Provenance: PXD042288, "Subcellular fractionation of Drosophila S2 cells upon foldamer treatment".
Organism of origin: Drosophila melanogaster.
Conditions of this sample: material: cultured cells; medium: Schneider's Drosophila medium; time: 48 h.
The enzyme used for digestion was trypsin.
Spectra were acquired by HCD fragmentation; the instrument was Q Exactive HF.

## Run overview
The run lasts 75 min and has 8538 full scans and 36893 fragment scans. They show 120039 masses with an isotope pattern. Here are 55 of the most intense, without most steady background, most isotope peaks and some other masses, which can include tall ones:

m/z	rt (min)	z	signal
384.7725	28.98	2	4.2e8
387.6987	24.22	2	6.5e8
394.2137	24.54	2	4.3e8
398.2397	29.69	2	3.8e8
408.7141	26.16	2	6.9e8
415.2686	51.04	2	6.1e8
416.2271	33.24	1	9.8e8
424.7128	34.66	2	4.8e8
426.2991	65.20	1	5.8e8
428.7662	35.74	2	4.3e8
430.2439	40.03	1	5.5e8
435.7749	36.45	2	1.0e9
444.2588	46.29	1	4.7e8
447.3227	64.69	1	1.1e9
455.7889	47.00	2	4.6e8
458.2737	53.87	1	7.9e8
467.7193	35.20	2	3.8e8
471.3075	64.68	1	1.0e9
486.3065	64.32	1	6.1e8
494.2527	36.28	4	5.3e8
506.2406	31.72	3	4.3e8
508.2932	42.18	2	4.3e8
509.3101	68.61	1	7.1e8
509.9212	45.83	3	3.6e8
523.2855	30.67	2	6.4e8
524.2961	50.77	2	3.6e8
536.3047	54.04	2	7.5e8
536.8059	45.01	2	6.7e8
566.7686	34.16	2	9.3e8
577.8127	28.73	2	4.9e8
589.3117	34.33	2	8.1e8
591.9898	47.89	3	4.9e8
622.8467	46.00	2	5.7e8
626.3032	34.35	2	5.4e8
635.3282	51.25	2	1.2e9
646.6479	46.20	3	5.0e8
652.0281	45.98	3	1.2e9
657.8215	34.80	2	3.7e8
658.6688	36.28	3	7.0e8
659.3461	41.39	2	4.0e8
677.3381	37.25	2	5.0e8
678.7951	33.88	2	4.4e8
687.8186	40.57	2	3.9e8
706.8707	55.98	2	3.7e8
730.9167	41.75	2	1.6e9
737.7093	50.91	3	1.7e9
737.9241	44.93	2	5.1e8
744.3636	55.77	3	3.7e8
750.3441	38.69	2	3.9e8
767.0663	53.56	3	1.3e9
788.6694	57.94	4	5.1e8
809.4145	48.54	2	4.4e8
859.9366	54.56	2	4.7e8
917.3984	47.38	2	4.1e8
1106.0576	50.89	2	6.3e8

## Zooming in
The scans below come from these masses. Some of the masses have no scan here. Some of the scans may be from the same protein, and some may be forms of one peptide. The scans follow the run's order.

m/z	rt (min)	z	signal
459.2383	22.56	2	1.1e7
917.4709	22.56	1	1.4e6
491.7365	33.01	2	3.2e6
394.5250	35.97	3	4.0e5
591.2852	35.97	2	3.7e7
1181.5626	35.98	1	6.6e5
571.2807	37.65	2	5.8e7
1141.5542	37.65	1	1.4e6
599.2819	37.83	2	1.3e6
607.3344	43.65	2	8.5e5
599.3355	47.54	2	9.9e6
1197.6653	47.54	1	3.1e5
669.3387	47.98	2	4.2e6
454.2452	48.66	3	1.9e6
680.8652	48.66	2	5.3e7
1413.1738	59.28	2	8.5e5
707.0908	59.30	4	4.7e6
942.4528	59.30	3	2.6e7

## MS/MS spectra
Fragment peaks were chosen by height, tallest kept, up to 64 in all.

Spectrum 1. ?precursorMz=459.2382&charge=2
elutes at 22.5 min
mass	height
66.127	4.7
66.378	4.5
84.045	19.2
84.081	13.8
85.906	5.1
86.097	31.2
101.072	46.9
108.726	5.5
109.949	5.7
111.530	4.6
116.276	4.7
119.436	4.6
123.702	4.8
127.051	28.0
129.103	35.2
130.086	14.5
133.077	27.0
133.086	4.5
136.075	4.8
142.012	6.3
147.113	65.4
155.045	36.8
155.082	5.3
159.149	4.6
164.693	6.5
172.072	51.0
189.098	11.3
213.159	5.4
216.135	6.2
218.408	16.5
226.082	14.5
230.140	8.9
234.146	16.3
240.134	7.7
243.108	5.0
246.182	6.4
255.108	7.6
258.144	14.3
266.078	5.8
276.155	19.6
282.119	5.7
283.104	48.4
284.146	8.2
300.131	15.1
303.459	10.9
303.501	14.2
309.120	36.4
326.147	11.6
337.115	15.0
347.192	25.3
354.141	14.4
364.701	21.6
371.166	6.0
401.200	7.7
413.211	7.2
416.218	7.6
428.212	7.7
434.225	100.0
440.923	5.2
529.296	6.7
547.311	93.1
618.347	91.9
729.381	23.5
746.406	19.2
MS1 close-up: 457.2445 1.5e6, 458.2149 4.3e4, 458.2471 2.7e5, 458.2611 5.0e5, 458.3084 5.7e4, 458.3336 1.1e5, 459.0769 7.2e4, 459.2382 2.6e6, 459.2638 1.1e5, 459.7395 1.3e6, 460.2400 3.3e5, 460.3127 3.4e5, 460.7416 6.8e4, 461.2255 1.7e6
First choice: GNQALSAEK [99%]
Source protein: Stress-induced-phosphoprotein 1 (Stip1, Q9VPN5)
Peak assignments: y1 at 147.113; y2 at 276.155; y3 at 347.192; y4 at 434.225; y5 at 547.311; y6 at 618.347; y7 at 746.406; b2 at 172.072; b3 at 300.131; b4 at 371.166; y1-H2O at 129.103; y1-NH3 at 130.086; y2-H2O at 258.144; y4-H2O at 416.218; y5-H2O at 529.296; y7-NH3 at 729.381; y7-H2O 2+ at 364.701; b2-NH3 at 155.045; b3-H2O at 282.119; b3-NH3 at 283.104; b4-NH3 at 354.141; internal NQ at 243.108; E-H2O immonium at 84.045; K-NH3 immonium at 84.081; L/I immonium at 86.097; Q immonium at 101.072

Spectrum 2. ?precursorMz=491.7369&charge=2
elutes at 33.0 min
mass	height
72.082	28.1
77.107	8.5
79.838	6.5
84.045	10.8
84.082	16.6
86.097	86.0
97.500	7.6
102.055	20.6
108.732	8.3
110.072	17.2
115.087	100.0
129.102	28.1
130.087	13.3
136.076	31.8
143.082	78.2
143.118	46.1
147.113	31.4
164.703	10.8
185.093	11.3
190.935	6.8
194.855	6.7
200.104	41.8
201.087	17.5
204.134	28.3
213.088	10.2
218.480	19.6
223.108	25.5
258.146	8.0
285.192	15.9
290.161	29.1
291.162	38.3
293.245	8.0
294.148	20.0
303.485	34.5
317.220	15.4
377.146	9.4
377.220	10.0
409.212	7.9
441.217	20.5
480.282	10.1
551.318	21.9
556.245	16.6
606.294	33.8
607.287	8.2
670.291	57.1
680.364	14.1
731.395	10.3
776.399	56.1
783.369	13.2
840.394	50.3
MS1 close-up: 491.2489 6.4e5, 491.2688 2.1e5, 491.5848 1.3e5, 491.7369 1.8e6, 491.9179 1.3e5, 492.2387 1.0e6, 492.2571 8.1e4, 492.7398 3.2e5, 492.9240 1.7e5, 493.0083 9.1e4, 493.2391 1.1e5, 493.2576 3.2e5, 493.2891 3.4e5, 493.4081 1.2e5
First choice: AAGLNDFM(+15.99)K [99%]
Source protein: Stress-induced-phosphoprotein 1 (Stip1, Q9VPN5)
Peak assignments: y1 at 147.113; y2 at 294.148; y3 at 441.217; y4 at 556.245; y5 at 670.291; y6 at 783.369; y7 at 840.394; b2 at 143.082; b3 at 200.104; y1-H2O at 129.102; y1-NH3 at 130.087; y3-CH4SO at 377.220; y5-CH4SO at 606.294; y7-CH4SO at 776.399; a2 at 115.087; internal NDF at 377.146; K-NH3 immonium at 84.082; L/I immonium at 86.097

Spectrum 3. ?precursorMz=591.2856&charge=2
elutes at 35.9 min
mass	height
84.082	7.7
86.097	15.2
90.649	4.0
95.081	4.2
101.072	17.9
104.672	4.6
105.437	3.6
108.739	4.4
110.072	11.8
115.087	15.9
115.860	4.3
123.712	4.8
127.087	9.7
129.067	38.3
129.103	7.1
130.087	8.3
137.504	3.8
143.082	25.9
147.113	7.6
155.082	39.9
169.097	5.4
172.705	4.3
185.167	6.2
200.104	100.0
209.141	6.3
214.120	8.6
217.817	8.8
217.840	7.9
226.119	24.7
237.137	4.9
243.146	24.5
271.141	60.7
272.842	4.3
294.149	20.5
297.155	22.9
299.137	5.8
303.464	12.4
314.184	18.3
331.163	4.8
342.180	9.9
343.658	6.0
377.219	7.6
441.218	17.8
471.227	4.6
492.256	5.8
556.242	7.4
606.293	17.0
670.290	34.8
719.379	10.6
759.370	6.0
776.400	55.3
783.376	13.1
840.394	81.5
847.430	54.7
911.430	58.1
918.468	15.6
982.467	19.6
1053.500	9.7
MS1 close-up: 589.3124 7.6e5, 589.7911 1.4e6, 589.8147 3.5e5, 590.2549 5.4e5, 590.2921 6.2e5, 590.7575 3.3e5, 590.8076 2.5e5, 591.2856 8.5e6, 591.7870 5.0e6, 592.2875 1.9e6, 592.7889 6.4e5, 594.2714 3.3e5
Against scan 2, this peptide measures about 199.10 Da heavier. Shared peaks include that scan's y1, y2, y3, y4, y5, y6 and y7. Moved by the same mass: that scan's b2 to 342.180 (b5 here).
First choice: GAAAAGLNDFM(+15.99)K [99%]
Source protein: Stress-induced-phosphoprotein 1 (Stip1, Q9VPN5)
Peak assignments: y1 at 147.113; y2 at 294.149; y3 at 441.218; y4 at 556.242; y5 at 670.290; y6 at 783.376; y7 at 840.394; y8 at 911.430; y9 at 982.467; y10 at 1053.500; b2 at 129.067; b3 at 200.104; b4 at 271.141; b5 at 342.180; y1-H2O at 129.103; y1-NH3 at 130.087; y3-CH4SO at 377.219; y5-CH4SO at 606.293; y6-CH4SO at 719.379; y7-CH4SO at 776.400; y8-CH4SO at 847.430; y9-CH4SO at 918.468; a2 at 101.072; a4 at 243.146; a5 at 314.184; internal AA-CO at 115.087; internal AA at 143.082; internal AAA at 214.120; K-NH3 immonium at 84.082; L/I immonium at 86.097

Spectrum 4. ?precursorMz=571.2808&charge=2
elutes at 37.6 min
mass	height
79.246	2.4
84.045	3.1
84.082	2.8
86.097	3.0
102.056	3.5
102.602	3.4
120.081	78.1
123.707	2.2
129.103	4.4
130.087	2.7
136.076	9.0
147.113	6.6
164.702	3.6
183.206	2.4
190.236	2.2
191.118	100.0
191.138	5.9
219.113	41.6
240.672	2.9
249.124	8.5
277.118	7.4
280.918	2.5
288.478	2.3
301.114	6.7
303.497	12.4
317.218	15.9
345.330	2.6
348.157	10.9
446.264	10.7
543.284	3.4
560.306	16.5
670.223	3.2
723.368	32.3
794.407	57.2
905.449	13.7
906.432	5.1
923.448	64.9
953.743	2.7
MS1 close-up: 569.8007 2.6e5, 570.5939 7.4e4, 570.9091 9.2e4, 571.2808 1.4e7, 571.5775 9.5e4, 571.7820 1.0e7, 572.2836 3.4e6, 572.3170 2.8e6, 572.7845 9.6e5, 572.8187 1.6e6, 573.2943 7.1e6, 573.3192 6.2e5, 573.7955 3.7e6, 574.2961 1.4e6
First choice: AFEAYNEGLK [99%]
Source protein: Stress-induced-phosphoprotein 1 (Stip1, Q9VPN5)
Peak assignments: y1 at 147.113; y3 at 317.218; y4 at 446.264; y5 at 560.306; y6 at 723.368; y7 at 794.407; y8 at 923.448; b2 at 219.113; b3 at 348.157; y1-H2O at 129.103; y1-NH3 at 130.087; y5-NH3 at 543.284; y8-H2O at 905.449; y8-NH3 at 906.432; a2 at 191.118; internal FE-CO at 249.124; internal FE at 277.118; internal NEG at 301.114; E-H2O immonium at 84.045; K-NH3 immonium at 84.082; L/I immonium at 86.097; E immonium at 102.056; F immonium at 120.081; Y immonium at 136.076

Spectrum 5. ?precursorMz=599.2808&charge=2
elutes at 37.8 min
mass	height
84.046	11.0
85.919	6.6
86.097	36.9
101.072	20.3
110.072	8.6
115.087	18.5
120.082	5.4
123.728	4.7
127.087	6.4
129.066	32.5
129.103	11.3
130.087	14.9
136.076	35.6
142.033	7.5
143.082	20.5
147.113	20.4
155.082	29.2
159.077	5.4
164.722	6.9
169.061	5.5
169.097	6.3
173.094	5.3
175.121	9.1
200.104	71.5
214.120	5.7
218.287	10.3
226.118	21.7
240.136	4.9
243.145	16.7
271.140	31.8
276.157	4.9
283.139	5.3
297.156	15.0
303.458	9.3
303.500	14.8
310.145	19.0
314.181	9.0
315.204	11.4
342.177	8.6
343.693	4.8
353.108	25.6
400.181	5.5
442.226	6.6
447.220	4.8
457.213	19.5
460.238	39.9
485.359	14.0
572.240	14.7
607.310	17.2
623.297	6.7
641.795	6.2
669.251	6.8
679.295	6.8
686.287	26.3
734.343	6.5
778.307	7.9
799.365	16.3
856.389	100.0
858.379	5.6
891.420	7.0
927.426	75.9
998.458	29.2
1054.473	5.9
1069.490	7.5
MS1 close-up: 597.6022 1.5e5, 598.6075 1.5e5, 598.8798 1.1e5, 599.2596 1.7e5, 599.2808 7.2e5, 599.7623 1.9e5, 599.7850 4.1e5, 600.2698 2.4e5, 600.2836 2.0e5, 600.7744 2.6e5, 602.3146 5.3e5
Relative to scan 3, the neutral mass is about 15.99 Da heavier. The peaks in common include that scan's b2, b3, b4, b5 and y1. Shifted by that mass: that scan's y2 to 310.145, y3 to 457.213, y4 to 572.240, y5 to 686.287, y6 to 799.365.
First choice: GAAAAGLNDFM(+31.99)K [90%]
Source protein: Stress-induced-phosphoprotein 1 (Stip1, Q9VPN5)
Peak assignments: y1 at 147.113; y2 at 310.145; y3 at 457.213; y4 at 572.240; y5 at 686.287; y6 at 799.365; y7 at 856.389; y8 at 927.426; y9 at 998.458; y10 at 1069.490; b2 at 129.066; b3 at 200.104; b4 at 271.140; b5 at 342.177; y1-H2O at 129.103; y1-NH3 at 130.087; y5-NH3 at 669.251; a2 at 101.072; a4 at 243.145; a5 at 314.181; internal AA-CO at 115.087; internal AA at 143.082; internal AAA at 214.120; internal GLND at 400.181; L/I immonium at 86.097; F immonium at 120.082

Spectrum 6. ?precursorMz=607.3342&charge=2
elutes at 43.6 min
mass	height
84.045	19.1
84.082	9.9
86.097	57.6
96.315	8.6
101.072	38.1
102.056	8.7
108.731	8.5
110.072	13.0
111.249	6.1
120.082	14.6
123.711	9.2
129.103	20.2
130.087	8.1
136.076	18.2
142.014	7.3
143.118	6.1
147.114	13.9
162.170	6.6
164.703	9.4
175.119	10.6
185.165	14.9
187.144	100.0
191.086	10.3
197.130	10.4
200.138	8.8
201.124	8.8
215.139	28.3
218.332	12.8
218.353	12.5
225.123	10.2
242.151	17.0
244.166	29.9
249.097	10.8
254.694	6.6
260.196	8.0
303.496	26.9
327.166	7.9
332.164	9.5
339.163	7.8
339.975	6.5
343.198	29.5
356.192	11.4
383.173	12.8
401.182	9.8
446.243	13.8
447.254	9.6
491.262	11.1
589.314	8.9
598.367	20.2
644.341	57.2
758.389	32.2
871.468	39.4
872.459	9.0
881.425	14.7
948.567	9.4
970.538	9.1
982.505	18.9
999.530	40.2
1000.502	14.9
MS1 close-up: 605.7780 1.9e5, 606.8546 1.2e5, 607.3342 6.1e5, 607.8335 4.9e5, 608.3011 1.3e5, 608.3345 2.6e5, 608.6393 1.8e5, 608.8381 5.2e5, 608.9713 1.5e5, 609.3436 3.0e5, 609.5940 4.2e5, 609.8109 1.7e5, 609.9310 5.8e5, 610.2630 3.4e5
First choice: TIQLNPTW(+15.99)PK [75%]; alternatively none of these [25%]
Source protein: Stress-induced-phosphoprotein 1 (Stip1, Q9VPN5), if the peptide is right
Peak assignments: y1 at 147.114; y2 at 244.166; y3 at 446.243; y5 at 644.341; y6 at 758.389; y7 at 871.468; y8 at 999.530; b2 at 215.139; b3 at 343.198; y1-H2O at 129.103; y1-NH3 at 130.087; y8-NH3 at 982.505; y8-H2O 2+ at 491.262; b2-H2O at 197.130; a2 at 187.144; internal IQ at 242.151; internal QLN at 356.192; internal PTW(+15.99)-H2O at 383.173; internal PTW(+15.99) at 401.182; Q-NH3 immonium at 84.045; K-NH3 immonium at 84.082; L/I immonium at 86.097; Q immonium at 101.072

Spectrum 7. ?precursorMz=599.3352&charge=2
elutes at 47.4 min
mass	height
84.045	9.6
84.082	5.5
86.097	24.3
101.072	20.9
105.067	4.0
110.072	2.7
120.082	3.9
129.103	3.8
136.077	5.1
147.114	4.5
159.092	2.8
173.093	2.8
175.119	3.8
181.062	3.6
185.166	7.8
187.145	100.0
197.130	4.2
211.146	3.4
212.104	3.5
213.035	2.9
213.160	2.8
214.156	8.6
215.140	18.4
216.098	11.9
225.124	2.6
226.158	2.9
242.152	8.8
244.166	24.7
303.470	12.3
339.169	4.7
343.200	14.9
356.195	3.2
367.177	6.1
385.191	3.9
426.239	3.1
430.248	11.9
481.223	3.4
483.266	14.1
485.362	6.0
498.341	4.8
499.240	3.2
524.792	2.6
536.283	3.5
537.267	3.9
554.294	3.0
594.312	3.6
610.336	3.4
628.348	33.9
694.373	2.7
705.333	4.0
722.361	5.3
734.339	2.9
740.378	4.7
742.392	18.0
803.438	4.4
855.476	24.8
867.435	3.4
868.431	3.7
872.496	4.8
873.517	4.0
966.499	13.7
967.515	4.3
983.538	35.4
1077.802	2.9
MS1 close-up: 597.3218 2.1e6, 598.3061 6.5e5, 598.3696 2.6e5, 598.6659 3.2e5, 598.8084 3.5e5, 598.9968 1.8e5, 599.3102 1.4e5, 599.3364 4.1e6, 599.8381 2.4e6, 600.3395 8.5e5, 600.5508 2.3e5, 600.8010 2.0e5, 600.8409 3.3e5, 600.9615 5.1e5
First choice: TIQLNPTWPK [99%]
Source protein: Stress-induced-phosphoprotein 1 (Stip1, Q9VPN5)
Peak assignments: y1 at 147.114; y2 at 244.166; y3 at 430.248; y5 at 628.348; y6 at 742.392; y7 at 855.476; y8 at 983.538; b2 at 215.140; b3 at 343.200; y1-H2O at 129.103; y2-H2O at 226.158; y5-H2O at 610.336; y8-H2O 2+ at 483.266; b2-H2O at 197.130; a2 at 187.145; internal NP at 212.104; internal IQ-CO at 214.156; internal IQ at 242.152; internal QLN at 356.195; internal PTW-H2O at 367.177; internal PTW at 385.191; internal LNPT at 426.239; Q-NH3 immonium at 84.045; K-NH3 immonium at 84.082; L/I immonium at 86.097; Q immonium at 101.072; W immonium at 159.092

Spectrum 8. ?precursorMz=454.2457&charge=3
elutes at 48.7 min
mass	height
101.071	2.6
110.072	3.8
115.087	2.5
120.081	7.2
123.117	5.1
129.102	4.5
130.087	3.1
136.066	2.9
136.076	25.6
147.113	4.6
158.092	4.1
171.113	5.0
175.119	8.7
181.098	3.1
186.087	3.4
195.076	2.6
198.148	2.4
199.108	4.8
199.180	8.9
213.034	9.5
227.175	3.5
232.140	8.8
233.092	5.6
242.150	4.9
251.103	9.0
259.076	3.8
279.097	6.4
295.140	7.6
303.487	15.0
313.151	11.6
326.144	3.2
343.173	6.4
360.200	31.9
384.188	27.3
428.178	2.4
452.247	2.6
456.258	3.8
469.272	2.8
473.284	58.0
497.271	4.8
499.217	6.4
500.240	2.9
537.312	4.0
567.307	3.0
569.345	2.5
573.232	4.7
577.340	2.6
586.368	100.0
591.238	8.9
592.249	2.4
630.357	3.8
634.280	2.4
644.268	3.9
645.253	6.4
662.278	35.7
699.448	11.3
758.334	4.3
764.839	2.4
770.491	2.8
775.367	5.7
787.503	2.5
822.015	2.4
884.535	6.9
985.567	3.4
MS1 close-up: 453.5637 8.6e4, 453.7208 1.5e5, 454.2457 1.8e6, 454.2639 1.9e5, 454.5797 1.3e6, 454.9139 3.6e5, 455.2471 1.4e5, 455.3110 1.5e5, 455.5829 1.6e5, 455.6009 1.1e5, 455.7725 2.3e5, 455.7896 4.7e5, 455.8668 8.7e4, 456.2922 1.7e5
First choice: YDPTNAILLQGR [99%]
Source protein: Stress-induced-phosphoprotein 1 (Stip1, Q9VPN5)
Peak assignments: y1 at 175.119; y2 at 232.140; y3 at 360.200; y4 at 473.284; y5 at 586.368; y6 at 699.448; y7 at 770.491; y8 at 884.535; y9 at 985.567; b2 at 279.097; b5 at 591.238; b6 at 662.278; b7 at 775.367; y1-NH3 at 158.092; y3-NH3 at 343.173; y4-NH3 at 456.258; y5-NH3 at 569.345; b5-H2O at 573.232; b6-H2O at 644.268; b6-NH3 at 645.253; b7-NH3 at 758.334; a2 at 251.103; a6 at 634.280; internal PT-CO at 171.113; internal PT-H2O at 181.098; internal NA at 186.087; internal PT at 199.108; internal IL-CO at 199.180; internal IL at 227.175; internal LQ at 242.150; internal PTN-H2O at 295.140; internal PTN at 313.151; internal PTNA at 384.188; internal DPTN at 428.178; internal PTNAI at 497.271; Q immonium at 101.071; Y immonium at 136.076

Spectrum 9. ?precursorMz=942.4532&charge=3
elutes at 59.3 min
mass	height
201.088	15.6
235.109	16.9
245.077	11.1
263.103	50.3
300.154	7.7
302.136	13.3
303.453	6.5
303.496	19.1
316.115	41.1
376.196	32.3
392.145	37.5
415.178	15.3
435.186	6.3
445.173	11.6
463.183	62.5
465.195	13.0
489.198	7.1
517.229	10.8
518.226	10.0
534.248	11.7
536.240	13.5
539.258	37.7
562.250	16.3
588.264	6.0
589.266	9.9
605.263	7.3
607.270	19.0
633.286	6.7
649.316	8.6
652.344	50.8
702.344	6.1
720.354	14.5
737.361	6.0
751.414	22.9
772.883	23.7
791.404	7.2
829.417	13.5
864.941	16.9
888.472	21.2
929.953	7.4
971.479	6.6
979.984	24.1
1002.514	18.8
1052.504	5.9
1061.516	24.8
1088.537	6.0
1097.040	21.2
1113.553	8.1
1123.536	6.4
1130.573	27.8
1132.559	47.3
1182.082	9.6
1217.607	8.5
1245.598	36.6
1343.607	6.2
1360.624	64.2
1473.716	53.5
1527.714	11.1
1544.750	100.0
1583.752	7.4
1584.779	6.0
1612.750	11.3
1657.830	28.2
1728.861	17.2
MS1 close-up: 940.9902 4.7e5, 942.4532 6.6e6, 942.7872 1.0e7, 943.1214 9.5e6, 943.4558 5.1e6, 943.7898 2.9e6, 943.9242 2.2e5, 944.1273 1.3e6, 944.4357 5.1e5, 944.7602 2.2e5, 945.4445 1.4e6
First choice: FDEAVAAYTEAIALDDQNHVLYSNR [99%]
Source protein: Stress-induced-phosphoprotein 1 (Stip1, Q9VPN5)
Peak assignments: y3 at 376.196; y4 at 539.258; y5 at 652.344; y6 at 751.414; y7 at 888.472; y8 at 1002.514; y9 at 1130.573; y10 at 1245.598; y11 at 1360.624; y12 at 1473.716; y12 2+ at 737.361; y13 at 1544.750; y13 2+ at 772.883; y14 at 1657.830; y14 2+ at 829.417; y15 at 1728.861; y15 2+ at 864.941; y17 2+ at 979.984; y18 2+ at 1061.516; y19 2+ at 1097.040; y20 2+ at 1132.559; y21 2+ at 1182.082; y22 2+ at 1217.607; b2 at 263.103; b3 at 392.145; b4 at 463.183; b5 at 562.250; b6 at 633.286; y9-NH3 at 1113.553; y11-NH3 at 1343.607; y13-NH3 at 1527.714; y17-NH3 2+ at 971.479; y18-H2O 2+ at 1052.504; y19-NH3 2+ at 1088.537; y20-H2O 2+ at 1123.536; b4-H2O at 445.173; a2 at 235.109; a4 at 435.186; internal EA at 201.088; internal DE at 245.077; internal EAV at 300.154; internal TEA at 302.136; internal DEA at 316.115

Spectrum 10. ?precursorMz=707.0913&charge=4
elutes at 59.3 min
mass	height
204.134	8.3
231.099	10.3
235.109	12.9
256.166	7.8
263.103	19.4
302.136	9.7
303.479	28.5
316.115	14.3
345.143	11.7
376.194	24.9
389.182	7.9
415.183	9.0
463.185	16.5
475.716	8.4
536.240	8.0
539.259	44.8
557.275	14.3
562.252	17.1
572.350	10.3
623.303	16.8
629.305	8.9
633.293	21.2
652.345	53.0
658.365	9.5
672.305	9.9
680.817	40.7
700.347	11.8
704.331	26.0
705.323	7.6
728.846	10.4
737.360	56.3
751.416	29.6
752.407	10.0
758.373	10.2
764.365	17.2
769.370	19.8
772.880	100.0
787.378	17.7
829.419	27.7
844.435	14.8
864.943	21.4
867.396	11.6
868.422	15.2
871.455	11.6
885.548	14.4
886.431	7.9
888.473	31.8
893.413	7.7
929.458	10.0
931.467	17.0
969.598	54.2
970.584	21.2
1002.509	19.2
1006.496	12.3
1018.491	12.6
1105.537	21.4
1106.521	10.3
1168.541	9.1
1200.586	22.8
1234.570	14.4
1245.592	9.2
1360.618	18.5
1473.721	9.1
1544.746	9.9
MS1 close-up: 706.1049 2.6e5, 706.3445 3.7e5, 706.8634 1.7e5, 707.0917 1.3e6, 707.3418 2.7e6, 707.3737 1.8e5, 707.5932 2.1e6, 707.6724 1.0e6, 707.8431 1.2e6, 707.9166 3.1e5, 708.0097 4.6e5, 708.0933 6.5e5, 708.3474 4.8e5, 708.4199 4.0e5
The same neutral mass as scan 9, in a different charge state and at about the same time. The peaks in common include scan 9's y10, y11, y12, y12 2+, y13, y13 2+, y14 2+ and y15 2+.
First choice: FDEAVAAYTEAIALDDQNHVLYSNR [99%]
Source protein: Stress-induced-phosphoprotein 1 (Stip1, Q9VPN5)
Peak assignments: y3 at 376.194; y4 at 539.259; y5 at 652.345; y6 at 751.416; y7 at 888.473; y8 at 1002.509; y10 at 1245.592; y10 2+ at 623.303; y11 at 1360.618; y11 2+ at 680.817; y12 at 1473.721; y12 2+ at 737.360; y13 at 1544.746; y13 2+ at 772.880; y14 2+ at 829.419; y15 2+ at 864.943; y16 2+ at 929.458; b2 at 263.103; b4 at 463.185; b5 at 562.252; b6 at 633.293; b7 at 704.331; b8 at 867.396; y7-NH3 at 871.455; y9-NH3 2+ at 557.275; y11-NH3 2+ at 672.305; y12-NH3 2+ at 728.846; y13-NH3 2+ at 764.365; a2 at 235.109; internal TE at 231.099; internal AIA at 256.166; internal TEA at 302.136; internal DEA at 316.115; internal DEAV at 415.183
Probably mixed in: HTFSGVASVESSSGEAFHVGK (3+, m/z 707.34): y2 at 204.134; b6 at 629.305; y6 at 658.365; b7 at 700.347; b8 at 787.378; y8 at 844.435; y9 at 931.467; y11 at 1105.537; y12 at 1234.570

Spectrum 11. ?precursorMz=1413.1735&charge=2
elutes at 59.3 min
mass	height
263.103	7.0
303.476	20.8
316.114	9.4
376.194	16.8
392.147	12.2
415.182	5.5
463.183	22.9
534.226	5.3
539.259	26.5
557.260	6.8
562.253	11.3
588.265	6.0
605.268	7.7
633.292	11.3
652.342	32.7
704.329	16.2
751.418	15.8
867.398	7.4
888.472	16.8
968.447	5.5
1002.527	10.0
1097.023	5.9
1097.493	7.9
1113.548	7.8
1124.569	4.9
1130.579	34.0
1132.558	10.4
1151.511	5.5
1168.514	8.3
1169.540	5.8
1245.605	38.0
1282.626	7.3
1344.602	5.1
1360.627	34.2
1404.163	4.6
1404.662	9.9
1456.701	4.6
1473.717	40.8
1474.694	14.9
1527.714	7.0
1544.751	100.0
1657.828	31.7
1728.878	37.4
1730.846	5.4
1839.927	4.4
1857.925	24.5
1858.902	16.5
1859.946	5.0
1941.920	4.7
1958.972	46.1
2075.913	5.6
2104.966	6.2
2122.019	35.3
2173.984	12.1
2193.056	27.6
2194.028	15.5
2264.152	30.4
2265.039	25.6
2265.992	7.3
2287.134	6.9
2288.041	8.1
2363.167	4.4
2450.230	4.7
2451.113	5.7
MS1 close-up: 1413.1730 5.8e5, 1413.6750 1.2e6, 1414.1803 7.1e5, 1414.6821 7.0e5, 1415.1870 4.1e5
The same neutral mass as scan 10, in a different charge state and at about the same time. Shared peaks include that scan's y5, y6, y7, y8, y10, y11, y12 and y13.
First choice: FDEAVAAYTEAIALDDQNHVLYSNR [99%]
Source protein: Stress-induced-phosphoprotein 1 (Stip1, Q9VPN5)
Peak assignments: y3 at 376.194; y4 at 539.259; y5 at 652.342; y6 at 751.418; y7 at 888.472; y8 at 1002.527; y9 at 1130.579; y10 at 1245.605; y11 at 1360.627; y12 at 1473.717; y13 at 1544.751; y14 at 1657.828; y15 at 1728.878; y16 at 1857.925; y17 at 1958.972; y18 at 2122.019; y19 at 2193.056; y19 2+ at 1097.023; y20 2+ at 1132.558; y21 at 2363.167; b2 at 263.103; b3 at 392.147; b4 at 463.183; b5 at 562.253; b6 at 633.292; b7 at 704.329; b8 at 867.398; b9 at 968.447; b10 at 1097.493; b11 at 1168.514; b20 at 2173.984; y9-NH3 at 1113.548; y12-NH3 at 1456.701; y13-NH3 at 1527.714; y16-H2O at 1839.927; y17-NH3 at 1941.920; parent-H2O 2+ at 1404.163; parent-NH3 2+ at 1404.662; internal DEA at 316.114; internal DEAV at 415.182

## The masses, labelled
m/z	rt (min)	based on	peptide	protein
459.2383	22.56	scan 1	GNQALSAEK	Stip1
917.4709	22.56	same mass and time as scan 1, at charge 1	GNQALSAEK	Stip1
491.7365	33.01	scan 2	AAGLNDFM(+15.99)K	Stip1
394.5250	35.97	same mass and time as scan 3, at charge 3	GAAAAGLNDFM(+15.99)K	Stip1
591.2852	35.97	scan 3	GAAAAGLNDFM(+15.99)K	Stip1
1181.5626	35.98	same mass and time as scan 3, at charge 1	GAAAAGLNDFM(+15.99)K	Stip1
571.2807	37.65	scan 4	AFEAYNEGLK	Stip1
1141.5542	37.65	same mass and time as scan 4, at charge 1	AFEAYNEGLK	Stip1
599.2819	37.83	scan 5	GAAAAGLNDFM(+31.99)K	Stip1
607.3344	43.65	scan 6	TIQLNPTW(+15.99)PK (uncertain)	Stip1, if the peptide is right
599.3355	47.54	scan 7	TIQLNPTWPK	Stip1
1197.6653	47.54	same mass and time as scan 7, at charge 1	TIQLNPTWPK	Stip1
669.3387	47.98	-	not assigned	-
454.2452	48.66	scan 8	YDPTNAILLQGR	Stip1
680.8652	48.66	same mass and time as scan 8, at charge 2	YDPTNAILLQGR	Stip1
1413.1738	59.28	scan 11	FDEAVAAYTEAIALDDQNHVLYSNR	Stip1
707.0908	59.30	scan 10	FDEAVAAYTEAIALDDQNHVLYSNR	Stip1
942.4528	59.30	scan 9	FDEAVAAYTEAIALDDQNHVLYSNR	Stip1

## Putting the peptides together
- Scans 1, 2, 3, 4, 5, 7, 8, 9, 10 and 11: 7 peptides of Stress-induced-phosphoprotein 1 (Stip1, Q9VPN5). These scans cover residues 11-44, 64-73 and 79-112 of its 490 residues. Scan 6 may belong here too.